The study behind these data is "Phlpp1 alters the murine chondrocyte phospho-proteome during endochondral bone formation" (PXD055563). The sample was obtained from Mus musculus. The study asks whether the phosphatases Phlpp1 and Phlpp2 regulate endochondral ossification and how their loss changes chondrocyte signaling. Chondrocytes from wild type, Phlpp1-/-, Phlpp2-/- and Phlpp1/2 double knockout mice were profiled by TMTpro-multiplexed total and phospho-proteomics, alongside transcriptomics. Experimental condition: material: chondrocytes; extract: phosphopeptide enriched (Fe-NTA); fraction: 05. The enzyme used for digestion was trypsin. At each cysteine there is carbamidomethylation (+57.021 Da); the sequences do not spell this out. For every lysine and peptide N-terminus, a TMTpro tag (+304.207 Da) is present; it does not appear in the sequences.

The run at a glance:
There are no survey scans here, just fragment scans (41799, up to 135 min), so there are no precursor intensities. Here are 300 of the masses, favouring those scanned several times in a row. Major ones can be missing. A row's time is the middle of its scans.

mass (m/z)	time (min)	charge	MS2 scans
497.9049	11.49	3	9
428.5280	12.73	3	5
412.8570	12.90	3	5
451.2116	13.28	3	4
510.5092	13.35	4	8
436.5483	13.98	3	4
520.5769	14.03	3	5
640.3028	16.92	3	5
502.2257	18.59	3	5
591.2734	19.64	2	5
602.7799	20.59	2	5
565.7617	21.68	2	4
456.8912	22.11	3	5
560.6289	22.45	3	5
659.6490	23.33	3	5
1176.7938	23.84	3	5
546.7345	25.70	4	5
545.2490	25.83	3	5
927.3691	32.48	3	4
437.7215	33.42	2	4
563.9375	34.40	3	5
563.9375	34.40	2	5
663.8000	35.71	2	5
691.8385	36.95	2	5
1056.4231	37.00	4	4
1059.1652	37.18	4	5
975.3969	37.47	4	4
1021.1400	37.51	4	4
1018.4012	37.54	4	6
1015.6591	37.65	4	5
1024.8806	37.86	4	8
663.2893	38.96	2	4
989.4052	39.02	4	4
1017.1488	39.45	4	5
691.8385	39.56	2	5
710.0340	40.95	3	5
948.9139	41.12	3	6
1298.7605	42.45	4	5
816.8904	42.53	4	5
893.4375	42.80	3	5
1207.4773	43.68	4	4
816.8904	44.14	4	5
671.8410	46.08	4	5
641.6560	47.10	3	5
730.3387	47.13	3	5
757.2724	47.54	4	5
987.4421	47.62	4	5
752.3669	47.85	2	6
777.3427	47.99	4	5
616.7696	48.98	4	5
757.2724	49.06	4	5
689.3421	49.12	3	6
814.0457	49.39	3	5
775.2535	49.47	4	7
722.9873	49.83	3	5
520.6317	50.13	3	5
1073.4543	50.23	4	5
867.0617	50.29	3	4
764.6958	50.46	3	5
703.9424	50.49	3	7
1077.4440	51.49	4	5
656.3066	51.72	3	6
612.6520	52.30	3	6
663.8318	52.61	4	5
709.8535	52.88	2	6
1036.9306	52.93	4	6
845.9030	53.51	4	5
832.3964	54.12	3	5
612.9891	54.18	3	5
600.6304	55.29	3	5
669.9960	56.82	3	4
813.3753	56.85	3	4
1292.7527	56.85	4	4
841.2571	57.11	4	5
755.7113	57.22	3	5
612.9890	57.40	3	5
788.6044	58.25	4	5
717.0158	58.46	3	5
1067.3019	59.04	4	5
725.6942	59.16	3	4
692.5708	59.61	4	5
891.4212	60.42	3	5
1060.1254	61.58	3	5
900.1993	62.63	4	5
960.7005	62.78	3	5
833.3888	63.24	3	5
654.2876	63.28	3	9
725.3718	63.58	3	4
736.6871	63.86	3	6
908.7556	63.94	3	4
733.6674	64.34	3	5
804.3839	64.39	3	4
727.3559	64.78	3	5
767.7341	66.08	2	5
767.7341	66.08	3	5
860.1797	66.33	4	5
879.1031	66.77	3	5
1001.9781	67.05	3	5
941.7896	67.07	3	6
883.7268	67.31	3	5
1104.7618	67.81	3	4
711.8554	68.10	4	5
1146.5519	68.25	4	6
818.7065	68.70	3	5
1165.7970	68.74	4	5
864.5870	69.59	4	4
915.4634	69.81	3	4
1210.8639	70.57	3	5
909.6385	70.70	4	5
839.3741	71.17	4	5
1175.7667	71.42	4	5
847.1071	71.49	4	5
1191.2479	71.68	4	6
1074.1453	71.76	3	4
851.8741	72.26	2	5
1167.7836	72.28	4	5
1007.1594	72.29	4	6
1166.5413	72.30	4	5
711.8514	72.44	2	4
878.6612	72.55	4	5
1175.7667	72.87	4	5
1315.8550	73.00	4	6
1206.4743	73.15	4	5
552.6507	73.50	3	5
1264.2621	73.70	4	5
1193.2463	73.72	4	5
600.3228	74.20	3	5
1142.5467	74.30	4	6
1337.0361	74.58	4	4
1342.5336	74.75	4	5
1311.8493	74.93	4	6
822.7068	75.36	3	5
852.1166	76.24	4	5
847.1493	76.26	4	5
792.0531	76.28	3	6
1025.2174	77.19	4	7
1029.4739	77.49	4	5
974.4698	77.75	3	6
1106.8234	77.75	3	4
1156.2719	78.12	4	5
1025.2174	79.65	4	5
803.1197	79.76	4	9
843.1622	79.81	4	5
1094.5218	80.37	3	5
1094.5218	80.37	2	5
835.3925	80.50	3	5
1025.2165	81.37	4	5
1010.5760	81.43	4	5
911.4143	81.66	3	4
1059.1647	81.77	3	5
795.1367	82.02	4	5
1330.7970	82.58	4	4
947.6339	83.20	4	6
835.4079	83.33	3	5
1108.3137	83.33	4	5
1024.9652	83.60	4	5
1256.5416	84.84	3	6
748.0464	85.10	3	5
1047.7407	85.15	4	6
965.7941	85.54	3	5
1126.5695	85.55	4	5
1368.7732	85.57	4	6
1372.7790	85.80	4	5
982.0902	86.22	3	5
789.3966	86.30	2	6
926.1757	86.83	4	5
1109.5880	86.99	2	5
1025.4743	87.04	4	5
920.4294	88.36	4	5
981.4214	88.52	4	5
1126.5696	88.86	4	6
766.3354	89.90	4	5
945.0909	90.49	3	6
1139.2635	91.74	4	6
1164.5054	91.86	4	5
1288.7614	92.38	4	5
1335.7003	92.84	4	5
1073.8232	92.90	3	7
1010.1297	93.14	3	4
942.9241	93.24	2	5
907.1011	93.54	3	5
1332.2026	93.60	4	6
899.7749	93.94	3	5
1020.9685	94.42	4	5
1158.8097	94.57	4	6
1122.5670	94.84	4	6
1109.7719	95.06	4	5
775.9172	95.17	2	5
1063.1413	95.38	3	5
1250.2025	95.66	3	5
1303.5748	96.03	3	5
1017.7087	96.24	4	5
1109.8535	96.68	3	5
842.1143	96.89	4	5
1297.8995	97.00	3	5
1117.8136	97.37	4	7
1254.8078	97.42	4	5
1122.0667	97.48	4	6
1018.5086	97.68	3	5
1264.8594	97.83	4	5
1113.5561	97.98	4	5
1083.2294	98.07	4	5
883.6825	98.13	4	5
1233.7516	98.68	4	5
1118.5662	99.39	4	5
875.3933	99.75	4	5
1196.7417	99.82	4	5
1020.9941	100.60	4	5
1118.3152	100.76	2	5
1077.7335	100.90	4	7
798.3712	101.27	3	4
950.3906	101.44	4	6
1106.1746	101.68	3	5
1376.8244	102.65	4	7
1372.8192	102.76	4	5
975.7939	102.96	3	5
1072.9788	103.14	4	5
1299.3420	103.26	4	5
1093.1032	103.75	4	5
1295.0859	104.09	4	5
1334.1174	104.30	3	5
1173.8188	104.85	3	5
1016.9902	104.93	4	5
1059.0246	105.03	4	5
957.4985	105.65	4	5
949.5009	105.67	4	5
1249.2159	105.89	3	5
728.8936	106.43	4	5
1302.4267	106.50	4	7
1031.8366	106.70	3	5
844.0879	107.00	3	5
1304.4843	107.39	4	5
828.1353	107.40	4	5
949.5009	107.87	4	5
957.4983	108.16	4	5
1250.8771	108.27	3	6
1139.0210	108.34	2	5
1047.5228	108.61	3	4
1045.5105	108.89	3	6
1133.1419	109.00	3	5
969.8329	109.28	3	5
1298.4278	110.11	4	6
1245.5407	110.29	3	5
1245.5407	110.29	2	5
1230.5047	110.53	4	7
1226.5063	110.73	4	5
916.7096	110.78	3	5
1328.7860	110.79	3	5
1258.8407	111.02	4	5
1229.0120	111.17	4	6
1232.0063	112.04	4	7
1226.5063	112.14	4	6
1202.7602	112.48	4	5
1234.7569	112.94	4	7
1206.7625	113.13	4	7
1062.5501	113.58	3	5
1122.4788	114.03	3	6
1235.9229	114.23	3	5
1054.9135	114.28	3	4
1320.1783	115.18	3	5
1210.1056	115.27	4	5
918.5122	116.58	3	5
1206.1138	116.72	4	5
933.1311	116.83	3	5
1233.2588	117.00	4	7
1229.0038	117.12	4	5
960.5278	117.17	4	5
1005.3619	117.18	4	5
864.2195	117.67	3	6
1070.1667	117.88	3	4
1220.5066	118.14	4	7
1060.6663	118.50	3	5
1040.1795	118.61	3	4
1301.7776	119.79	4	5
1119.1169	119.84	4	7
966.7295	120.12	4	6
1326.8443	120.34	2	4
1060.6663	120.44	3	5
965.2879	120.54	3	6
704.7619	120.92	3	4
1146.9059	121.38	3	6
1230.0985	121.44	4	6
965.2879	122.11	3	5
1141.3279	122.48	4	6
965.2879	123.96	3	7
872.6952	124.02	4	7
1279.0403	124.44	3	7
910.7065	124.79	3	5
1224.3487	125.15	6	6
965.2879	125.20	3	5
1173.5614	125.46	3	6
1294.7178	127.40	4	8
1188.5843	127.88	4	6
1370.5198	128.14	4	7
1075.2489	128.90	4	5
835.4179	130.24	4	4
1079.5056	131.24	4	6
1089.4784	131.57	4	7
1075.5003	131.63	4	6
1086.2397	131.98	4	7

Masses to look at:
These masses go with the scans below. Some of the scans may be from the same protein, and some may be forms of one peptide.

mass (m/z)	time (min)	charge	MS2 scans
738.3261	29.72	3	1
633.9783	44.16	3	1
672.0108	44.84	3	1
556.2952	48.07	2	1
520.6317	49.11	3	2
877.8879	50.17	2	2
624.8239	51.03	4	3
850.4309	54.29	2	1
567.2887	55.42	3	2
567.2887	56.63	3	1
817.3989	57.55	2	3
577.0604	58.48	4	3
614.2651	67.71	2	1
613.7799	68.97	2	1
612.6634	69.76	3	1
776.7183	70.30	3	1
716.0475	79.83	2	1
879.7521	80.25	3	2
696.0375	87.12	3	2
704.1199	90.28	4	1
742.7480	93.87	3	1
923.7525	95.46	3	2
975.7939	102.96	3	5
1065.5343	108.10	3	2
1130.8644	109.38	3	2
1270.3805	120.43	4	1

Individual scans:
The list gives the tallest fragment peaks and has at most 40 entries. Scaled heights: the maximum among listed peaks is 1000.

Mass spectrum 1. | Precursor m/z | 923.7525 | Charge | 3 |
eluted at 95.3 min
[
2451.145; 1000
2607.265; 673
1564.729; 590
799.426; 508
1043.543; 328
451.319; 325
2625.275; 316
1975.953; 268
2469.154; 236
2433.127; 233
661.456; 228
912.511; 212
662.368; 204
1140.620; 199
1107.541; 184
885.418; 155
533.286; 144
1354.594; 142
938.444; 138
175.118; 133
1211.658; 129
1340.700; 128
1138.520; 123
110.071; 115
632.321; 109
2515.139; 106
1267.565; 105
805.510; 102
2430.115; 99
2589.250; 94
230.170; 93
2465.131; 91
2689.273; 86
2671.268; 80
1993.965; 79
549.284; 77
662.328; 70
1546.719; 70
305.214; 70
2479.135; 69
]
Identified fragments:
175.118  y1 +R
533.286  y4 +IMN
662.328  y5 +E
938.444  y7 +FE
1138.520  y9 +AE
1267.565  y10 +E
1354.594  y11 +S
1564.729  y13 +PL
1546.719  y13-H2O
1975.953  y17-H3PO4
632.321  b3-CH4SO
1107.541  b7-H3PO4
305.214  cleaved tag
Assignment: EM[Oxidation]DTART[Phospho]PLSEAEFEEIMNR [0.70]; or EM[Oxidation]DT[Phospho]ARTPLSEAEFEEIMNR [0.20]
From: Cleavage and polyadenylation specificity factor subunit 6 (Cpsf6, Q6NVF9)

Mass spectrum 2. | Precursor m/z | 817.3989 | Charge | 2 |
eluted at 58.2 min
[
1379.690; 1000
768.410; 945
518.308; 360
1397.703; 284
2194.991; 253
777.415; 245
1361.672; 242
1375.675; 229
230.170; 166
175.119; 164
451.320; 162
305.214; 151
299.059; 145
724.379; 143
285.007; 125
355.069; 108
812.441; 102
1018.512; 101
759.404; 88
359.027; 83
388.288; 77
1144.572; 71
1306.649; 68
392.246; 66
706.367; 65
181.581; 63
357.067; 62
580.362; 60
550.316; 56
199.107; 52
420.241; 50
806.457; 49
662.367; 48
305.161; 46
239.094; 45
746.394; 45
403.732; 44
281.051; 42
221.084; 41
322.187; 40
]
Identified fragments:
175.119  y1 +R
322.187  y2 +F
518.308  y4 +PV
392.246  b1 +S
550.316  b3 +GT
724.379  b5 +SS
305.161  y2-NH3
812.441  y7-H3PO4
1144.572  y11-H3PO4
706.367  b5-H2O
1018.512  b8-H3PO4
768.410  parent-H3PO4(2+)
305.214  cleaved tag
Assignment: SGTSSPQS[Phospho]PVFR [0.99]
From: Actin filament-associated protein 1 (Afap1, Q80YS6)

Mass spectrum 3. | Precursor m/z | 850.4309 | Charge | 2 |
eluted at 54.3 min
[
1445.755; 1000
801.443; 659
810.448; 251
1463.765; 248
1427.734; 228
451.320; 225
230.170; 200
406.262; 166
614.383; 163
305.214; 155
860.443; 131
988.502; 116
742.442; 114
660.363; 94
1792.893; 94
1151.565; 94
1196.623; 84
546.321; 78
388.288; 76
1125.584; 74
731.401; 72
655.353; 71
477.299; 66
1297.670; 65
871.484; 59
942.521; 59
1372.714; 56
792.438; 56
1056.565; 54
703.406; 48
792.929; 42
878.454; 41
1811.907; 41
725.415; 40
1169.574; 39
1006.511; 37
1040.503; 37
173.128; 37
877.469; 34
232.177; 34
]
Identified fragments:
451.320  y1 +K
614.383  y2 +Y
742.442  y3 +Q
871.484  y4 +E
942.521  y5 +A
1056.565  y6 +N
406.262  b1 +T
477.299  b2 +A
725.415  y3-NH3
1125.584  y7-H3PO4
1196.623  y8-H3PO4
546.321  b3-H3PO4
660.363  b4-H3PO4
731.401  b5-H3PO4
860.443  b6-H3PO4
988.502  b7-H3PO4
1151.565  b8-H3PO4
801.443  parent-H3PO4(2+)
305.214  cleaved tag
Assignment: TAS[Phospho]NAEQYK [0.99]
From: Actin filament-associated protein 1 (Afap1, Q80YS6)

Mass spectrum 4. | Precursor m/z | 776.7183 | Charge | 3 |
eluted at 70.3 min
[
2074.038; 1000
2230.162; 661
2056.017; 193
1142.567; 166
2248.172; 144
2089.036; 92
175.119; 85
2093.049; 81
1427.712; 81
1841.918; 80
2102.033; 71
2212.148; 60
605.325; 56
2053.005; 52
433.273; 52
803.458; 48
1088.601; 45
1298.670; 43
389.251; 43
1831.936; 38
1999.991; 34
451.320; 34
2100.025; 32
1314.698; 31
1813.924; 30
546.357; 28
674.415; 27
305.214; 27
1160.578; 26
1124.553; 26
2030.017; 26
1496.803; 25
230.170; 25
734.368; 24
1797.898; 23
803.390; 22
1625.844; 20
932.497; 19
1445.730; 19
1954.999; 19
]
Identified fragments:
175.119  y1 +R
389.251  y3 +LT
605.325  y5 +SE
734.368  y6 +E
433.273  b1 +Q
546.357  b2 +L
674.415  b3 +Q
803.458  b4 +E
932.497  b5 +E
1088.601  b6 +R
1314.698  b8 +PE
803.390  y7-H3PO4
1142.567  y10-H3PO4
1298.670  y11-H3PO4
1427.712  y12-H3PO4
1797.898  y15-H3PO4
1496.803  b10-H3PO4
1625.844  b11-H3PO4
1841.918  b13-H3PO4
1954.999  b14-H3PO4
305.214  cleaved tag
Assignment: QLQEERPELS[Phospho]ESELTR [0.99]
From: Nucleolar transcription factor 1 (Ubtf, P25976)

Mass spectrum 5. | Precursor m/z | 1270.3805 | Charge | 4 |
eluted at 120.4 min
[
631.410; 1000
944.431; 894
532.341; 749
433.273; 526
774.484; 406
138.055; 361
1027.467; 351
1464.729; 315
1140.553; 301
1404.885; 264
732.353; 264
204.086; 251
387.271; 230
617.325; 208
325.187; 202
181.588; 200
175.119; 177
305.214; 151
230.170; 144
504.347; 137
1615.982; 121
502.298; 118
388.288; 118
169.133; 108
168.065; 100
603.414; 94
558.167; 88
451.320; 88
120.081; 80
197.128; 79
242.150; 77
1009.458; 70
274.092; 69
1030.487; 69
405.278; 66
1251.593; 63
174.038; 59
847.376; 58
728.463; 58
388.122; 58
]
Identified fragments:
175.119  y1 +R
387.271  y3 +IV
502.298  y4 +D
617.325  y5 +D
732.353  y6 +D
847.376  y7 +D
944.431  y8 +P
1027.467  y17(2+)
433.273  b1 +Q
532.341  b2 +V
631.410  b3 +V
728.463  b4 +P
1404.885  b7 +PFK
1615.982  b9 +PN
1140.553  y10-H3PO4
1464.729  y13-H3PO4
405.278  a1
504.347  a2
603.414  a3
169.133  internal VP-CO
197.128  internal VP
242.150  internal QL
325.187  internal PNI
558.167  internal PDDDD
774.484  internal PPFK
120.081  immonium F
305.214  cleaved tag
Assignment: QVVPPFKPNISGEFGLDNFDSQFTNEPVQLT[Phospho]PDDDDIVR [0.90]
From: Protein kinase C iota type (Prkci, Q62074)

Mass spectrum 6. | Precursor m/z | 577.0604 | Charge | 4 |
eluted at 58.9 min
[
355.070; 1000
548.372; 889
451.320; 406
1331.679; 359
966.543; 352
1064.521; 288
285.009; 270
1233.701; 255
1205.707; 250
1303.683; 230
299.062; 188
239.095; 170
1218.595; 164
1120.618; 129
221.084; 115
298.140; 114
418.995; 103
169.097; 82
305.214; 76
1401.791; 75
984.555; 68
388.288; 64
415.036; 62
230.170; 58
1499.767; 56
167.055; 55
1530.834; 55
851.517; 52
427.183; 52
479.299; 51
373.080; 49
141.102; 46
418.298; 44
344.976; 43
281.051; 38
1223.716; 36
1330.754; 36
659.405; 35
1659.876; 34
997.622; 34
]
Identified fragments:
451.320  y1 +K
548.372  y2 +P
418.298  b1 +I
1064.521  b6
1218.595  b8 +PG
1331.679  b9 +L
1499.767  b11 +PA
659.405  y3-H2O
851.517  b5-H3PO4
966.543  b6-H3PO4
1120.618  b8-H3PO4
1233.701  b9-H3PO4
1330.754  b10-H3PO4
1401.791  b11-H3PO4
1530.834  b12-H3PO4
1659.876  b13-H3PO4
1303.683  a9
141.102  internal PA-CO
169.097  internal PA
298.140  internal PAE
427.183  internal PAEE
305.214  cleaved tag
Assignment: IHRAS[Phospho]DPGLPAEEPK [0.99]
From: Multifunctional protein CAD (Cad, B2RQC6)

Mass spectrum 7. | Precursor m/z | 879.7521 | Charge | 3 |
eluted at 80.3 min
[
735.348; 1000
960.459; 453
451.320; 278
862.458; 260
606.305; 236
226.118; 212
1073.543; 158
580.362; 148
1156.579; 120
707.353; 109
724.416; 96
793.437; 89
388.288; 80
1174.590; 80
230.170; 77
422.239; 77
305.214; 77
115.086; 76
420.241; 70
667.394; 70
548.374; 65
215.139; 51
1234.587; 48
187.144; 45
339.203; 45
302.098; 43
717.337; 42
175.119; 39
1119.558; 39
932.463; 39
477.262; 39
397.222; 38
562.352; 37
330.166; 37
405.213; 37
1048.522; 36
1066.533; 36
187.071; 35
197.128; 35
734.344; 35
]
Identified fragments:
451.320  y1 +K
580.362  y2 +E
667.394  y3 +S
724.416  y4 +G
420.241  b1 +D
477.262  b2 +G
606.305  b3 +E
735.348  b4 +E
960.459  b6 +PQ
1073.543  b7 +L
1174.590  b8 +T
562.352  y2-H2O
793.437  y5-H3PO4
397.222  y5-H3PO4(2+)
1066.533  y8-H3PO4
717.337  b4-H2O
1156.579  b8-H2O
707.353  a4
932.463  a6
187.071  internal GE
187.144  internal LT-CO
197.128  internal LT-H2O
215.139  internal LT
226.118  internal PQ
302.098  internal DAD
330.166  internal TLD
339.203  internal PQL
305.214  cleaved tag
Assignment: DGEEPQLTLDADASS[Phospho]GSEK [0.90]; or DGEEPQLTLDADAS[Phospho]SGSEK [0.05]
From: Activity-dependent neuroprotector homeobox protein 2 (Adnp2, Q8CHC8)

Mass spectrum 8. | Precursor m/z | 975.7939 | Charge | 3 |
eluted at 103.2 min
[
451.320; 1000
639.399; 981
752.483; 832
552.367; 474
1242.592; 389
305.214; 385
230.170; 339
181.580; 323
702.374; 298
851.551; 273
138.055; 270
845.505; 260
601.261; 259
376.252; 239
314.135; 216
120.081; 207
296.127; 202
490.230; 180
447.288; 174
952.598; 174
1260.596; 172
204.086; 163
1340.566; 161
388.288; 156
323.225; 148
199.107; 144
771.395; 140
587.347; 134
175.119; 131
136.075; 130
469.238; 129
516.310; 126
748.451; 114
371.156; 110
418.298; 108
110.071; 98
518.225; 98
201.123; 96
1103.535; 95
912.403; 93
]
Identified fragments:
451.320  y1 +K
552.367  y2 +T
639.399  y3 +S
752.483  y4 +L
851.551  y5 +V
952.598  y6 +T
376.252  b1 +A
447.288  b2 +A
516.310  b3-H3PO4
587.347  b4-H3PO4
702.374  b5-H3PO4
199.107  internal PT
201.123  internal TV
314.135  internal PTD
371.156  internal PTDG
518.225  internal PTDGF
120.081  immonium F
305.214  cleaved tag
Assignment: AAS[Phospho]ADSTTEGT[Phospho]PTDGFTVLSTK [0.35]; or AAS[Phospho]ADS[Phospho]TTEGTPTDGFTVLSTK [0.35]; or AAS[Phospho]ADST[Phospho]TEGTPTDGFTVLSTK [0.10]; or AAS[Phospho]ADSTT[Phospho]EGTPTDGFTVLSTK [0.10]
From: Core histone macro-H2A.1 (Macroh2a1, Q9QZQ8)

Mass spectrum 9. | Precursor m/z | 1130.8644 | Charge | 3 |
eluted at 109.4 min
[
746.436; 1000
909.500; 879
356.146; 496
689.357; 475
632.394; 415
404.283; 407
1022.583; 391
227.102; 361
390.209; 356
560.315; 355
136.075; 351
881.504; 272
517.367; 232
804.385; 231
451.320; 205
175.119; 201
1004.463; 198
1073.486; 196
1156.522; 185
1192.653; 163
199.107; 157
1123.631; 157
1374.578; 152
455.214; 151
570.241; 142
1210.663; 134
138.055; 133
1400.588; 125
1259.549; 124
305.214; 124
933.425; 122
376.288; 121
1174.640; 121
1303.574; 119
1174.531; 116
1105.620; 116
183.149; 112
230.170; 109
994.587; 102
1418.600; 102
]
Identified fragments:
175.119  y1 +R
390.209  y3 +SQ
560.315  y5 +GI
689.357  y6 +E
804.385  y7 +D
933.425  y8 +E
1004.463  y9 +A
404.283  b1 +V
517.367  b2 +L
632.394  b3 +D
746.436  b4 +N
909.500  b5 +Y
1022.583  b6 +L
1123.631  b7 +T
1210.663  b8 +S
1073.486  y10-H3PO4
1174.531  y11-H3PO4
1303.574  y12-H3PO4
1418.600  y13-H3PO4
1105.620  b7-H2O
1192.653  b8-H2O
376.288  a1
881.504  a5
994.587  a6
199.107  internal PE-CO
227.102  internal PE
356.146  internal PEE
455.214  internal PEEV
570.241  internal PEEVD
136.075  immonium Y
305.214  cleaved tag
Assignment: VLDNYLTSPLPEEVDETS[Phospho]AEDEGISQR [0.95]
From: Chloride intracellular channel protein 1 (Clic1, Q9Z1Q5)

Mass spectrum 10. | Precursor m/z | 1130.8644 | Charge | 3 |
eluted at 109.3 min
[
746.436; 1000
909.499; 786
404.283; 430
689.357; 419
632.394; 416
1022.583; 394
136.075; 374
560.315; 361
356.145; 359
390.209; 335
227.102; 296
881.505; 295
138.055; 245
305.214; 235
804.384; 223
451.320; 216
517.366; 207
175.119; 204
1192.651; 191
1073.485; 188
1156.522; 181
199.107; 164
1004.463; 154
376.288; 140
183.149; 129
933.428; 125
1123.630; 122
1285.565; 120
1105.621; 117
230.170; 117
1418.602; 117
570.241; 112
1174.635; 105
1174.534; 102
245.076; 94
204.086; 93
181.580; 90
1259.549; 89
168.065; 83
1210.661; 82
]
Same precursor as scan 9 and at about the same time. The peaks in common include that scan's b8, y1, y3, y5, y6, y7, y8 and y9.
Identified fragments:
175.119  y1 +R
390.209  y3 +SQ
560.315  y5 +GI
689.357  y6 +E
804.384  y7 +D
933.428  y8 +E
1004.463  y9 +A
404.283  b1 +V
517.366  b2 +L
632.394  b3 +D
746.436  b4 +N
909.499  b5 +Y
1022.583  b6 +L
1123.630  b7 +T
1210.661  b8 +S
1073.485  y10-H3PO4
1174.534  y11-H3PO4
1418.602  y13-H3PO4
1105.621  b7-H2O
1192.651  b8-H2O
376.288  a1
881.505  a5
199.107  internal PE-CO
227.102  internal PE
245.076  internal DE
356.145  internal PEE
570.241  internal PEEVD
136.075  immonium Y
305.214  cleaved tag
Assignment: VLDNYLTSPLPEEVDETS[Phospho]AEDEGISQR [0.95]
From: Chloride intracellular channel protein 1 (Clic1, Q9Z1Q5)

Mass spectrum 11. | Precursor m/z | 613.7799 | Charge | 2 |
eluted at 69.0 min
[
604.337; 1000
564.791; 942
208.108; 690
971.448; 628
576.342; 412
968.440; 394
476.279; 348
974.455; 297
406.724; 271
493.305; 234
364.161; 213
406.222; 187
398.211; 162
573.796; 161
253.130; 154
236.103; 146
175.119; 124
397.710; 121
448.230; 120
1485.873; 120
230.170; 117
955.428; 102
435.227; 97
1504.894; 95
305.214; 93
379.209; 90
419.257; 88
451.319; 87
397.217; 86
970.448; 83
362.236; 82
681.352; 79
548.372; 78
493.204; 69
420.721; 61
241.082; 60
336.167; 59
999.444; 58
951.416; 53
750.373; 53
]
Identified fragments:
175.119  y1 +R
379.209  y3 +FG
362.236  b1 +G
681.352  b4 +FGD
448.230  y4-H3PO4
750.373  b5-H3PO4
564.791  parent-H3PO4(2+)
305.214  cleaved tag
Assignment: GFGDS[Phospho]FGR [0.98]
From: Myelin expression factor 2 (Myef2, Q8C854)

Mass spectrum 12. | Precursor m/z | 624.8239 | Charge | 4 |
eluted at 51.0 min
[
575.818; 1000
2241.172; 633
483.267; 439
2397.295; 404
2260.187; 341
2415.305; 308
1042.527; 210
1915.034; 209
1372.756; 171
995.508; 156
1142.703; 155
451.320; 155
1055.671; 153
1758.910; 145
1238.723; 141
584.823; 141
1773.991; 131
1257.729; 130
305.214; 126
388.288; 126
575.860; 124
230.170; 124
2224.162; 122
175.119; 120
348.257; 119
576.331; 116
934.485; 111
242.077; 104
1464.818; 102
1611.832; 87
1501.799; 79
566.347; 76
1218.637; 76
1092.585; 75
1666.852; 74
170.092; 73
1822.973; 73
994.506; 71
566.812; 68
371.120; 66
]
Identified fragments:
175.119  y1 +R
483.267  y4 +PPN
576.331  b3 +VGD
1238.723  b6 +TEK
1464.818  b8 +PE
934.485  y8-H3PO4
1822.973  y13-H3PO4
305.214  cleaved tag
Assignment: VGDTEKPEPERS[Phospho]PPNR [0.90]
From: Splicing factor C9orf78 homolog (Q3TQI7)

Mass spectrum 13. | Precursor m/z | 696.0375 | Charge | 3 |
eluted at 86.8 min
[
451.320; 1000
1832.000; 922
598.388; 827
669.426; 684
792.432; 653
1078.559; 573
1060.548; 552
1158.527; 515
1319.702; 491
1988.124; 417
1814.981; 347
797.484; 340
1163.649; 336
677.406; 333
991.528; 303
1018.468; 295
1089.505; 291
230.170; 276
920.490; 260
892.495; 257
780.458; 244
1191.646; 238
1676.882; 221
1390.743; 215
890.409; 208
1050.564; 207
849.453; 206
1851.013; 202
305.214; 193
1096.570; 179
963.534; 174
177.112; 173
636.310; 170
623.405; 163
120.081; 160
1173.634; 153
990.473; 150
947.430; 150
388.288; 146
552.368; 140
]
Identified fragments:
451.320  y1 +K
598.388  y2 +F
669.426  y3 +A
797.484  y4 +Q
890.409  b4
947.430  b5 +G
1018.468  b6 +A
1089.505  b7 +A
780.458  y4-NH3
677.406  b3-H3PO4
792.432  b4-H3PO4
849.453  b5-H3PO4
920.490  b6-H3PO4
991.528  b7-H3PO4
1078.559  b8-H3PO4
1158.527  b8-H2O
1191.646  b9-H3PO4
636.310  b9-H2O(2+)
1319.702  b10-H3PO4
1390.743  b11-H3PO4
990.473  a6
120.081  immonium F
305.214  cleaved tag
Assignment: RFS[Phospho]DGAASIQAFK [0.99]
From: Serine/threonine-protein kinase SIK3 (Sik3, Q6P4S6)

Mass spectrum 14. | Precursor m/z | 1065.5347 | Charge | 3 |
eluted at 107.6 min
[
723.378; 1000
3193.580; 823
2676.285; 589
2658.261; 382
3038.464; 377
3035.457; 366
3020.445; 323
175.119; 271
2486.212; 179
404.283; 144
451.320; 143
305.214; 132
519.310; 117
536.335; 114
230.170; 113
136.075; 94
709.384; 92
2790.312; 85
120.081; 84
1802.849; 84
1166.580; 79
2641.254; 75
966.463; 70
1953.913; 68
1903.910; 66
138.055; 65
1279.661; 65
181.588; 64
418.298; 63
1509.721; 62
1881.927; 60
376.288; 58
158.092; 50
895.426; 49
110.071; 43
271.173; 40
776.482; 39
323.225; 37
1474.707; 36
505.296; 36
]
Identified fragments:
175.119  y1 +R
418.298  b1 +I
158.092  y1-NH3
3193.580  parent
110.071  immonium H
120.081  immonium F
136.075  immonium Y
305.214  cleaved tag
Assignment: IFHGIAS[Phospho]PCYPAQVYGLDRRFWR with an M+1 precursor [0.10]; or VDM[Oxidation]DGLDLKFNS[Phospho]PTT[Phospho]VPEK [0.10]; or VDM[Oxidation]DGLDLKFNS[Phospho]PT[Phospho]TVPEK [0.05]

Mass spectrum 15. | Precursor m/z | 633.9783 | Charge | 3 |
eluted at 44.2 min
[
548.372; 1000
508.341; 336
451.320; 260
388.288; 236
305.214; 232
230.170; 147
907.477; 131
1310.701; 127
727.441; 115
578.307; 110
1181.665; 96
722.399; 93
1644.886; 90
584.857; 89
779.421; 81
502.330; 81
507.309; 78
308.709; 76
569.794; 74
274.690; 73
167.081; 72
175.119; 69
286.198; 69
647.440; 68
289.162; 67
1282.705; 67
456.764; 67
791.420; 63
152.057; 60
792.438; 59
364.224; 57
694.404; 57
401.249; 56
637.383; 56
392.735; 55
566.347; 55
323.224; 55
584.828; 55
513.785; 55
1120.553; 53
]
Identified fragments:
451.320  y1 +K
508.341  y2 +G
637.383  y3 +E
694.404  y4 +G
507.309  b2 +TT
722.399  b4 +QS
779.421  b5 +G
907.477  b6 +Q
305.214  cleaved tag
Assignment: TTQSGQMS[Phospho]GEGK with an M+1 precursor [0.99]
From: Cleavage and polyadenylation specificity factor subunit 6 (Cpsf6, Q6NVF9)

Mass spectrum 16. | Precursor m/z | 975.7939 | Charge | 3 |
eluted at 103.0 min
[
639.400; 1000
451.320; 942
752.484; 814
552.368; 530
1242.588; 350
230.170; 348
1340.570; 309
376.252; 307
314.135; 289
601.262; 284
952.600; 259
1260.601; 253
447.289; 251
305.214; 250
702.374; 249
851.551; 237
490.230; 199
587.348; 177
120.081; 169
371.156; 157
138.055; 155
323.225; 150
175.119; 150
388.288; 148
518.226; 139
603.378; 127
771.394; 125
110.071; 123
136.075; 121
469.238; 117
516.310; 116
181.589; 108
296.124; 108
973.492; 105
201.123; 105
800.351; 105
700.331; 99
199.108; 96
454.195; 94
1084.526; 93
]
Identified fragments:
451.320  y1 +K
552.368  y2 +T
639.400  y3 +S
752.484  y4 +L
851.551  y5 +V
952.600  y6 +T
376.252  b1 +A
447.289  b2 +A
800.351  b5 +S[Phospho]AD
516.310  b3-H3PO4
587.348  b4-H3PO4
702.374  b5-H3PO4
199.108  internal PT
201.123  internal TV
296.124  internal PTD-H2O
314.135  internal PTD
371.156  internal PTDG
518.226  internal PTDGF
120.081  immonium F
305.214  cleaved tag
Assignment: AAS[Phospho]ADSTTEGT[Phospho]PTDGFTVLSTK [0.35]; or AAS[Phospho]ADS[Phospho]TTEGTPTDGFTVLSTK [0.30]; or AAS[Phospho]ADST[Phospho]TEGTPTDGFTVLSTK [0.15]; or AAS[Phospho]ADSTTEGTPT[Phospho]DGFTVLSTK [0.10]
From: Core histone macro-H2A.1 (Macroh2a1, Q9QZQ8)

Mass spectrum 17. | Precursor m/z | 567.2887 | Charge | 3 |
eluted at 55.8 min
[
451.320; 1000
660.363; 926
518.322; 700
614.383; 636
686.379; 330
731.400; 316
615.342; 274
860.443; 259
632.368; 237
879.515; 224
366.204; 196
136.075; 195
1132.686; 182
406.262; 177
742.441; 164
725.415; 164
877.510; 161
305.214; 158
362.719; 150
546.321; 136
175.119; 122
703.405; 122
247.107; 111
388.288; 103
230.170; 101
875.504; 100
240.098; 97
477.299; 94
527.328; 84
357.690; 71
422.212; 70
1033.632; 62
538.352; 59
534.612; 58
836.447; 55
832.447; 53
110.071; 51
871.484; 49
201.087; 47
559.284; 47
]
The same neutral mass as scan 3, in a different charge state. Recurring here: scan 3's b1, b2, y1, y2, y3 and y4.
Identified fragments:
451.320  y1 +K
614.383  y2 +Y
742.441  y3 +Q
871.484  y4 +E
406.262  b1 +T
477.299  b2 +A
725.415  y3-NH3
546.321  b3-H3PO4
660.363  b4-H3PO4
731.400  b5-H3PO4
860.443  b6-H3PO4
201.087  internal AE
136.075  immonium Y
305.214  cleaved tag
Assignment: TAS[Phospho]NAEQYK [0.99]
From: Actin filament-associated protein 1 (Afap1, Q80YS6)

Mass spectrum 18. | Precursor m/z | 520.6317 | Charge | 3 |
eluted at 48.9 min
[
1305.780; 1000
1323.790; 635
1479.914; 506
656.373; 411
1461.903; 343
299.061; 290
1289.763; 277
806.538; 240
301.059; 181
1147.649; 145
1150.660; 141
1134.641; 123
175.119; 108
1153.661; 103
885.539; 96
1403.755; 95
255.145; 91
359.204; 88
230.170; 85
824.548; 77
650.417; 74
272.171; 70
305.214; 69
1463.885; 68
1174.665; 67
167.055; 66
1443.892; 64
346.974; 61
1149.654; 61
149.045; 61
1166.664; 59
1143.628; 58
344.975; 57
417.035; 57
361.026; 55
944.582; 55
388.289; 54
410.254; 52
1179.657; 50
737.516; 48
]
Identified fragments:
175.119  y1 +R
272.171  y2 +P
359.204  y3 +S
656.373  y6 +PSI
737.516  b1 +K
255.145  y2-NH3
806.538  b2-H3PO4
305.214  cleaved tag
Assignment: KS[Phospho]PSISPR [0.95]
From: MICAL-like protein 2 (Micall2, Q3TN34)

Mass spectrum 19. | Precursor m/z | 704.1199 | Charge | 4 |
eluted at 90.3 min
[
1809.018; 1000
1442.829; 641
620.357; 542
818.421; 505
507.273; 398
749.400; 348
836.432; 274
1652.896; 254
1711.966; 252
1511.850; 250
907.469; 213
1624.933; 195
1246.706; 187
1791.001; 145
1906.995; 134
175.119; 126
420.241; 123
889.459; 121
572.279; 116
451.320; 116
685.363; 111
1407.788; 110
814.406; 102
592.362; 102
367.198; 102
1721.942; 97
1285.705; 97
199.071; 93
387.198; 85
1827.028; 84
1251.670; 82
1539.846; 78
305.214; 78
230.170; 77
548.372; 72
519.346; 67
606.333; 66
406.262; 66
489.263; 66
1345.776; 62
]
Identified fragments:
175.119  y1 +R
387.198  y3 +PD
572.279  y5 +NA
685.363  y6 +L
814.406  y7 +E
1246.706  y8 +K
1345.776  y9 +V
1442.829  y10 +P
1906.995  y14
420.241  b1 +D
507.273  b2 +S
620.357  b3 +L
749.400  b4 +E
836.432  b5 +S
907.469  b6 +A
1511.850  y11-H3PO4
1624.933  y12-H3PO4
1711.966  y13-H3PO4
1809.018  y14-H3PO4
489.263  b2-H2O
818.421  b5-H2O
889.459  b6-H2O
592.362  a3
305.214  cleaved tag
Assignment: DSLESAPSLS[Phospho]PVKELNAPDR [0.98]
From: Centrosome-associated protein 350 (Cep350, E9Q309)

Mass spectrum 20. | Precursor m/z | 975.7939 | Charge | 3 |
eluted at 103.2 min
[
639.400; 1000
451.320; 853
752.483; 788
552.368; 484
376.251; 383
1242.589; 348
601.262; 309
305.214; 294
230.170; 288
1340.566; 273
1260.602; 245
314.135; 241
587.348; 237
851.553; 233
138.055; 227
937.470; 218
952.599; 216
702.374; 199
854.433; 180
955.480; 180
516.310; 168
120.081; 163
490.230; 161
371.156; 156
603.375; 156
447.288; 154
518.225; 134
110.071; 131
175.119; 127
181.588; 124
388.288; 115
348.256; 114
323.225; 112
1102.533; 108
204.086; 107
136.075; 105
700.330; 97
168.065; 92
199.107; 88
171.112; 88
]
Identified fragments:
451.320  y1 +K
552.368  y2 +T
639.400  y3 +S
752.483  y4 +L
851.553  y5 +V
952.599  y6 +T
854.433  y13(2+)
376.251  b1 +A
447.288  b2 +A
516.310  b3-H3PO4
587.348  b4-H3PO4
702.374  b5-H3PO4
348.256  a1
171.112  internal PT-CO
199.107  internal PT
314.135  internal PTD
371.156  internal PTDG
518.225  internal PTDGF
120.081  immonium F
305.214  cleaved tag
Assignment: AAS[Phospho]ADSTTEGT[Phospho]PTDGFTVLSTK [0.40]; or AAS[Phospho]ADS[Phospho]TTEGTPTDGFTVLSTK [0.25]; or AAS[Phospho]ADST[Phospho]TEGTPTDGFTVLSTK [0.10]; or AAS[Phospho]ADSTTEGTPT[Phospho]DGFTVLSTK [0.10]
From: Core histone macro-H2A.1 (Macroh2a1, Q9QZQ8)

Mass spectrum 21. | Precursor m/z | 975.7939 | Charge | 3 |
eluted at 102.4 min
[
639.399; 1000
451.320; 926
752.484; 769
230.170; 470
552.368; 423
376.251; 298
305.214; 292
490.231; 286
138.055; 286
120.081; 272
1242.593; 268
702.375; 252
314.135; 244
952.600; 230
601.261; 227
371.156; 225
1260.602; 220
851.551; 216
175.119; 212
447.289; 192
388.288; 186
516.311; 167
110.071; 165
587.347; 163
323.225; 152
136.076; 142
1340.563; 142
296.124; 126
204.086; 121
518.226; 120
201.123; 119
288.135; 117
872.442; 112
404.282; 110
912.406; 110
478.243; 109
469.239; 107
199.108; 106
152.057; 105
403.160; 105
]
Identified fragments:
451.320  y1 +K
552.368  y2 +T
639.399  y3 +S
752.484  y4 +L
851.551  y5 +V
952.600  y6 +T
376.251  b1 +A
447.289  b2 +A
516.311  b3-H3PO4
587.347  b4-H3PO4
702.375  b5-H3PO4
199.108  internal PT
201.123  internal TV
296.124  internal PTD-H2O
314.135  internal PTD
371.156  internal PTDG
518.226  internal PTDGF
120.081  immonium F
305.214  cleaved tag
Assignment: AAS[Phospho]ADSTTEGT[Phospho]PTDGFTVLSTK [0.35]; or AAS[Phospho]ADS[Phospho]TTEGTPTDGFTVLSTK [0.30]; or AAS[Phospho]ADST[Phospho]TEGTPTDGFTVLSTK [0.10]; or AAS[Phospho]ADSTTEGTPT[Phospho]DGFTVLSTK [0.10]
From: Core histone macro-H2A.1 (Macroh2a1, Q9QZQ8)

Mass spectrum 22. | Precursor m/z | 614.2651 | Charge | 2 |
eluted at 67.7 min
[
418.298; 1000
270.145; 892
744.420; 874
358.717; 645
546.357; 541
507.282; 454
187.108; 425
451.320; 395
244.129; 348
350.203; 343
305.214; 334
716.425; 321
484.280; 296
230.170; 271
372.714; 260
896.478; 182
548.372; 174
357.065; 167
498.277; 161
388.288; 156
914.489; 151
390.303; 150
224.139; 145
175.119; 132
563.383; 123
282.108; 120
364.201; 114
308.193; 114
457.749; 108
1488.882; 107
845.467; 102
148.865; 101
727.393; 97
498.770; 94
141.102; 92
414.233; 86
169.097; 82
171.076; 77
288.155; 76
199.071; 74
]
Identified fragments:
418.298  b1 +L
546.357  b2 +Q
187.108  y2-H3PO4
288.155  y3-H3PO4
744.420  b4-H3PO4
845.467  b5-H3PO4
390.303  a1
305.214  cleaved tag
Assignment: LQS[Phospho]ETS[Phospho]V [0.98]
From: Vasoactive intestinal polypeptide receptor 2 (Vipr2, P41588) (or a close relative)

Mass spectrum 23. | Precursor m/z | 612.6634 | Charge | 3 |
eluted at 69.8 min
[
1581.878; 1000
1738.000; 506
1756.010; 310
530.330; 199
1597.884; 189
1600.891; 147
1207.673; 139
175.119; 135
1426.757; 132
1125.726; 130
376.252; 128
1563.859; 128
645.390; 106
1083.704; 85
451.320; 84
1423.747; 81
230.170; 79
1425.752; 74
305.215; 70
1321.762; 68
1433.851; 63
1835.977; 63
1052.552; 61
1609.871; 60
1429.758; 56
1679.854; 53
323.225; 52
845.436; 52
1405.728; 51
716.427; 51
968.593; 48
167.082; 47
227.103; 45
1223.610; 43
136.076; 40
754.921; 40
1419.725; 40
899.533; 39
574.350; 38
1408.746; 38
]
Identified fragments:
175.119  y1 +R
530.330  y4 +LLE
845.436  y7 +AED
1419.725  b7
1321.762  b7-H3PO4
1563.859  b9-H3PO4
1835.977  parent
305.215  cleaved tag
Assignment: SKS[Phospho]AEDLLER [0.60]; or S[Phospho]KSAEDLLER [0.30]
From: Protein Shroom3 (Shroom3, Q9QXN0)

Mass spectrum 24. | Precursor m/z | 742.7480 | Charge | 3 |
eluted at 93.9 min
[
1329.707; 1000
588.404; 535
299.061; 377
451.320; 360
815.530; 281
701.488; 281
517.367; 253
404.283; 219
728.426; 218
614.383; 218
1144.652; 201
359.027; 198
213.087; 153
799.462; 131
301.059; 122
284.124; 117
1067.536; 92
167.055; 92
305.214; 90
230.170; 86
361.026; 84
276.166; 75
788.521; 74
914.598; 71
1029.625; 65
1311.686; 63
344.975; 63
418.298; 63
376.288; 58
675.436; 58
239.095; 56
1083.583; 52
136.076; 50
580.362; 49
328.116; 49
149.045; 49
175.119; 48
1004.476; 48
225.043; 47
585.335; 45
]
Identified fragments:
451.320  y1 +K
614.383  y2 +Y
728.426  y3 +N
799.462  y4 +A
404.283  b1 +V
517.367  b2 +I
588.404  b3 +A
701.488  b4 +I
815.530  b5 +N
914.598  b6 +V
1029.625  b7 +D
1144.652  b8 +D
376.288  a1
213.087  internal DP
284.124  internal PDA
328.116  internal DDP
136.076  immonium Y
305.214  cleaved tag
Assignment: VIAINVDDPDAANYK [0.99]
From: Inorganic pyrophosphatase (Ppa1, Q9D819)

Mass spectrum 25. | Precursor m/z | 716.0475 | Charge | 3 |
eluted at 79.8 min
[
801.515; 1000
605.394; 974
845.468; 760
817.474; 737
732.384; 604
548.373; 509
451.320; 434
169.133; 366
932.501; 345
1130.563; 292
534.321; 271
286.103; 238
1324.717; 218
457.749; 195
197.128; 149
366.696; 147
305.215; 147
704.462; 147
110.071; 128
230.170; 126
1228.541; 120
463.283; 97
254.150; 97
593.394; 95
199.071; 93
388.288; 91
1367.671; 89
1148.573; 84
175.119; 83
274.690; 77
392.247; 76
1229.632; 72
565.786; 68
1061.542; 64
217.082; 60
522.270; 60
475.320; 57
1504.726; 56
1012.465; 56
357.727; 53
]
Identified fragments:
451.320  y1 +K
548.373  y2 +P
274.690  y2(2+)
605.394  y3 +G
704.462  y4 +V
801.515  y5 +P
392.247  b1 +S
463.283  b2 +A
534.321  b3 +A
732.384  b5-H3PO4
845.468  b6-H3PO4
932.501  b7-H3PO4
1012.465  b7-H2O
1061.542  b8-H3PO4
1148.573  b9-H3PO4
1228.541  b9-H2O
169.133  internal VP-CO
197.128  internal VP
199.071  internal SE-H2O
217.082  internal SE
254.150  internal PVG
305.215  cleaved tag
Assignment: SAAES[Phospho]ISESVPVGPK [0.99]
From: Ubiquitin carboxyl-terminal hydrolase 5 (Usp5, P56399)

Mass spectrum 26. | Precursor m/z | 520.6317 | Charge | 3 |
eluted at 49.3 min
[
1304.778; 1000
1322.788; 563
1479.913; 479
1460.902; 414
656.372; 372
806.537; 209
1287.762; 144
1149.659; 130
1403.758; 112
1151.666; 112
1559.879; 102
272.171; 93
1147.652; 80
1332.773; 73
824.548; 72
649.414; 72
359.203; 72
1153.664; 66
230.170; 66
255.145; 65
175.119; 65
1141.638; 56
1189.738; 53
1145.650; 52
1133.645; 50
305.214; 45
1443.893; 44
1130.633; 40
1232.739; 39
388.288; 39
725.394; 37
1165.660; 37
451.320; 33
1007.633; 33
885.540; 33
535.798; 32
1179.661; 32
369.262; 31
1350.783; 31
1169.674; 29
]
Same precursor as scan 18 and at about the same time. Recurring here: that scan's y1, y2, y3 and y6.
Identified fragments:
175.119  y1 +R
272.171  y2 +P
359.203  y3 +S
656.372  y6 +PSI
369.262  b1(2+) +K
255.145  y2-NH3
725.394  y7-H3PO4
806.537  b2-H3PO4
535.798  b4-H2O(2+)
1559.879  parent
305.214  cleaved tag
Assignment: KS[Phospho]PSISPR [0.90]; or KSPS[Phospho]ISPR [0.05]
From: MICAL-like protein 2 (Micall2, Q3TN34)

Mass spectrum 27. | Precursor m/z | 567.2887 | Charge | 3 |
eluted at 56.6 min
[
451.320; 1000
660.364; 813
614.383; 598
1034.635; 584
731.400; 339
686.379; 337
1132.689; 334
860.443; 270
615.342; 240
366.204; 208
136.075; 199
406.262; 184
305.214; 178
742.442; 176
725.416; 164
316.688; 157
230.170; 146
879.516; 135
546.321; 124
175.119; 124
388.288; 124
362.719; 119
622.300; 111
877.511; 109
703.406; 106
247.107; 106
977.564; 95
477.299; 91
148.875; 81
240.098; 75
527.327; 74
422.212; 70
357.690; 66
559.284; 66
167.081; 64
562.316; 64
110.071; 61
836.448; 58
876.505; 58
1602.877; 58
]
The same precursor as scan 17. Recurring here: that scan's b1, b2, y1, y2 and y3.
Identified fragments:
451.320  y1 +K
614.383  y2 +Y
742.442  y3 +Q
406.262  b1 +T
477.299  b2 +A
725.416  y3-NH3
546.321  b3-H3PO4
660.364  b4-H3PO4
731.400  b5-H3PO4
860.443  b6-H3PO4
136.075  immonium Y
305.214  cleaved tag
Assignment: TAS[Phospho]NAEQYK [0.99]
From: Actin filament-associated protein 1 (Afap1, Q80YS6)

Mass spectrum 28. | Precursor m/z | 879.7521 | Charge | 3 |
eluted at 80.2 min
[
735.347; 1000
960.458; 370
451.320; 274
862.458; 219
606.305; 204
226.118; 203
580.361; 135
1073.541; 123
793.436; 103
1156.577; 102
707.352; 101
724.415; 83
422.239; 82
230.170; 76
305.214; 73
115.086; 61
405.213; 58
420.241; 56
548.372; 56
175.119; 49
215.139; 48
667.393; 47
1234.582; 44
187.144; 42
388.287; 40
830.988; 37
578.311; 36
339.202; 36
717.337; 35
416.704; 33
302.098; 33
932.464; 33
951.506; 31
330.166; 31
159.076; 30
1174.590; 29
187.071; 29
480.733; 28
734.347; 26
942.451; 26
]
The same precursor as scan 7 and at about the same time. Recurring here: scan 7's b4, b6, b7, b8, y1, y2, y3 and y4.
Identified fragments:
451.320  y1 +K
580.361  y2 +E
667.393  y3 +S
724.415  y4 +G
420.241  b1 +D
606.305  b3 +GE
735.347  b4 +E
960.458  b6 +PQ
1073.541  b7 +L
1174.590  b8 +T
793.436  y5-H3PO4
951.506  y7-H3PO4
717.337  b4-H2O
942.451  b6-H2O
1156.577  b8-H2O
578.311  a3
707.352  a4
932.464  a6
159.076  internal AS
187.071  internal GE
187.144  internal LT-CO
215.139  internal LT
226.118  internal PQ
302.098  internal DAD
330.166  internal TLD
339.202  internal PQL
305.214  cleaved tag
Assignment: DGEEPQLTLDADASS[Phospho]GSEK [0.80]; or DGEEPQLTLDADAS[Phospho]SGSEK [0.15]
From: Activity-dependent neuroprotector homeobox protein 2 (Adnp2, Q8CHC8)

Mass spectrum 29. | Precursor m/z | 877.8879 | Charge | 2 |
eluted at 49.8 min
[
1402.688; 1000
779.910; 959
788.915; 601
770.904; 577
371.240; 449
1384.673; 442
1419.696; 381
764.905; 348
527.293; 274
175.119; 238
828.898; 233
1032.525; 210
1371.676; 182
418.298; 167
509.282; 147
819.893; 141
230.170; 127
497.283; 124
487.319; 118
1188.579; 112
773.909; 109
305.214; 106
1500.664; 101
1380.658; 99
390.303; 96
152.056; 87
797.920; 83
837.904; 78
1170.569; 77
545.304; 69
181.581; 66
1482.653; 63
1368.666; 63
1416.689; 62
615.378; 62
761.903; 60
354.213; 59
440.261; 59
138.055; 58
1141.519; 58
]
Identified fragments:
175.119  y1 +R
371.240  y3 +PV
418.298  b1 +L
354.213  y3-NH3
440.261  y4-H3PO4
527.293  y5-H3PO4
487.319  b2-H3PO4
615.378  b3-H3PO4
1032.525  b7-H3PO4
1482.653  b11-H3PO4
390.303  a1
828.898  parent-H3PO4(2+)
305.214  cleaved tag
Assignment: LS[Phospho]QSSQDSS[Phospho]PVR [0.80]; or LSQS[Phospho]SQDSS[Phospho]PVR [0.10]; or LSQSS[Phospho]QDSS[Phospho]PVR [0.05]
From: Histone acetyltransferase KAT7 (Kat7, Q5SVQ0)

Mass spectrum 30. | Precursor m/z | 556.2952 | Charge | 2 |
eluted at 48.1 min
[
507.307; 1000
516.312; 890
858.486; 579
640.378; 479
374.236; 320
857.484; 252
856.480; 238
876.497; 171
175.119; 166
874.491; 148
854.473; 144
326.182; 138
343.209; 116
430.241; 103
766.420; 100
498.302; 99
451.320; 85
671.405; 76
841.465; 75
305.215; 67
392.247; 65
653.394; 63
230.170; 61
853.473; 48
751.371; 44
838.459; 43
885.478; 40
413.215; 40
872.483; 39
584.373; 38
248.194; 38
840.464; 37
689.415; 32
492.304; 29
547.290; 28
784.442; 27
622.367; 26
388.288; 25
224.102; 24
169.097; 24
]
Identified fragments:
175.119  y1 +R
343.209  y3 +PA
430.241  y4 +S
640.378  y6 +PL
326.182  y3-NH3
413.215  y4-NH3
622.367  y6-H2O
584.373  b3-H3PO4
671.405  b4-H3PO4
751.371  b4-H2O
507.307  parent-H3PO4(2+)
547.290  parent-H2O(2+)
305.215  cleaved tag
Assignment: S[Phospho]PLSPAR [0.99]
From: MICAL-like protein 2 (Micall2, Q3TN34)

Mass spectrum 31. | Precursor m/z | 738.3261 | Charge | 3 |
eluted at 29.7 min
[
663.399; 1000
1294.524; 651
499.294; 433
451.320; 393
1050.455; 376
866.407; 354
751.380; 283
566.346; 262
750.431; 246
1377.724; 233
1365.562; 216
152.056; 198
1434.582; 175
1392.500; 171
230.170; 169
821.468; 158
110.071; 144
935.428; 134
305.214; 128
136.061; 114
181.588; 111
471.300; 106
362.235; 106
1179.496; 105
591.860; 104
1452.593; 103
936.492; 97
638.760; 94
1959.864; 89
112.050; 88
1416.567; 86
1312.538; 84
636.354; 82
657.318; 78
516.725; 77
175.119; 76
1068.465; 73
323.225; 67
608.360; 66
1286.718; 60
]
Identified fragments:
451.320  y1 +K
566.346  y2 +D
663.399  y3 +P
750.431  y4 +S
821.468  y5 +A
936.492  y6 +D
362.235  b1 +G
499.294  b2 +H
636.354  b3 +H
751.380  b4 +D
866.407  b5 +D
1392.500  b9
935.428  b6-H3PO4
1050.455  b7-H3PO4
1179.496  b8-H3PO4
1294.524  b9-H3PO4
1365.562  b10-H3PO4
1452.593  b11-H3PO4
471.300  a2
608.360  a3
110.071  immonium H
305.214  cleaved tag
Assignment: GHHDDS[Phospho]DEDASPDK [0.99]
From: Centrosome-associated protein 350 (Cep350, E9Q309)

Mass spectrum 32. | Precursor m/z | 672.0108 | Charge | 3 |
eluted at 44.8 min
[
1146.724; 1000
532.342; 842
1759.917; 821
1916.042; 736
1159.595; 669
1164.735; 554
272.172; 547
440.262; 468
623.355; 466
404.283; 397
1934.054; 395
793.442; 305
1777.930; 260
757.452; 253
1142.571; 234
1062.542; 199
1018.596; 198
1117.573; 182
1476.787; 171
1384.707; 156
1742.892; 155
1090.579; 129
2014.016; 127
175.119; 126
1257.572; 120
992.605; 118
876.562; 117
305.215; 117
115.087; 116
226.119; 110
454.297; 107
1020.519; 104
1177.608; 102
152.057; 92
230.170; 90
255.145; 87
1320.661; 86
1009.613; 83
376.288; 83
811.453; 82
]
Identified fragments:
175.119  y1 +R
272.172  y2 +P
440.262  y4 +PA
1257.572  y12
404.283  b1 +V
532.342  b2 +Q
757.452  b4 +PQ
255.145  y2-NH3
793.442  y8-H3PO4
1062.542  y11-H3PO4
1159.595  y12-H3PO4
1384.707  y14-H3PO4
1177.608  b9-NH3
1476.787  b12-H3PO4
376.288  a1
2014.016  parent
226.119  internal QP
305.215  cleaved tag
Assignment: VQPQPPGDAGRS[Phospho]PAPR [0.99]
From: Polycystin-2 (Pkd2, O35245)

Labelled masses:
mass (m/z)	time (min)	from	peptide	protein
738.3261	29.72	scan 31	GHHDDS[Phospho]DEDASPDK	Cep350
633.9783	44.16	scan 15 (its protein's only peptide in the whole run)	TTQSGQMS[Phospho]GEGK with an M+1 precursor	Cpsf6 (rests on one peptide)
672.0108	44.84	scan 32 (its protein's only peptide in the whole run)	VQPQPPGDAGRS[Phospho]PAPR	Pkd2 (rests on one peptide)
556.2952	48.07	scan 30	S[Phospho]PLSPAR	Micall2
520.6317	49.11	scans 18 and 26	KS[Phospho]PSISPR	Micall2
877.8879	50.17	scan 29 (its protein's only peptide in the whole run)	LS[Phospho]QSSQDSS[Phospho]PVR (site uncertain)	Kat7 (rests on one peptide)
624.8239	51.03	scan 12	VGDTEKPEPERS[Phospho]PPNR	Splicing factor C9orf78 homolog (Q3TQI7)
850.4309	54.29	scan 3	TAS[Phospho]NAEQYK	Afap1
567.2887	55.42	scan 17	TAS[Phospho]NAEQYK	Afap1
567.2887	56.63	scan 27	TAS[Phospho]NAEQYK	Afap1
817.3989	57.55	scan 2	SGTSSPQS[Phospho]PVFR	Afap1
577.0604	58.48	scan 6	IHRAS[Phospho]DPGLPAEEPK	Cad
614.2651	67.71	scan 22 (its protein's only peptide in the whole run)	LQS[Phospho]ETS[Phospho]V	Vipr2 (or a close relative) (rests on one peptide)
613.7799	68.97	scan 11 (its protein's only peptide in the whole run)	GFGDS[Phospho]FGR	Myef2 (rests on one peptide)
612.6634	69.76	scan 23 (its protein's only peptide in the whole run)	SKS[Phospho]AEDLLER (site uncertain)	Shroom3 (rests on one peptide)
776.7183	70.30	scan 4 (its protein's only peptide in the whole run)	QLQEERPELS[Phospho]ESELTR	Ubtf (rests on one peptide)
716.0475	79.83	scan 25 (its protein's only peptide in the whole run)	SAAES[Phospho]ISESVPVGPK	Usp5 (rests on one peptide)
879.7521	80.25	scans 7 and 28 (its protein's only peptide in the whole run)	DGEEPQLTLDADASS[Phospho]GSEK (site uncertain)	Adnp2 (rests on one peptide)
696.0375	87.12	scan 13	RFS[Phospho]DGAASIQAFK	Sik3
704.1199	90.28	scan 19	DSLESAPSLS[Phospho]PVKELNAPDR	Cep350
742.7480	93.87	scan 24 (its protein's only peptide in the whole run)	VIAINVDDPDAANYK	Ppa1 (rests on one peptide)
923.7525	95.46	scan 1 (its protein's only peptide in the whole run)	EM[Oxidation]DTART[Phospho]PLSEAEFEEIMNR (site uncertain)	Cpsf6 (rests on one peptide)
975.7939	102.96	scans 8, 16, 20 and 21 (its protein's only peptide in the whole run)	AAS[Phospho]ADSTTEGT[Phospho]PTDGFTVLSTK (site uncertain)	Macroh2a1 (rests on one peptide)
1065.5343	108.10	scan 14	IFHGIAS[Phospho]PCYPAQVYGLDRRFWR with an M+1 precursor (only a guess)	-
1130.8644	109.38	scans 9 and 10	VLDNYLTSPLPEEVDETS[Phospho]AEDEGISQR	Clic1
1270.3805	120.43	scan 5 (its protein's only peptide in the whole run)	QVVPPFKPNISGEFGLDNFDSQFTNEPVQLT[Phospho]PDDDDIVR	Prkci (rests on one peptide)

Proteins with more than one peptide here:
- Scans 1 and 15: 2 peptides of Cleavage and polyadenylation specificity factor subunit 6 (Cpsf6, Q6NVF9). These scans cover residues 174-185 and 401-420 of its 551 residues.
- Scans 2, 3, 17 and 27: 2 peptides of Actin filament-associated protein 1 (Afap1, Q80YS6). These scans cover residues 547-555 and 662-673 of its 731 residues.
- Scans 18, 26 and 30: 2 peptides of MICAL-like protein 2 (Micall2, Q3TN34). These scans cover residues 150-156 and 654-661 of its 1009 residues.
- Scans 19 and 31: 2 peptides of Centrosome-associated protein 350 (Cep350, E9Q309). These scans cover residues 1636-1649 and 2212-2231 of its 3095 residues.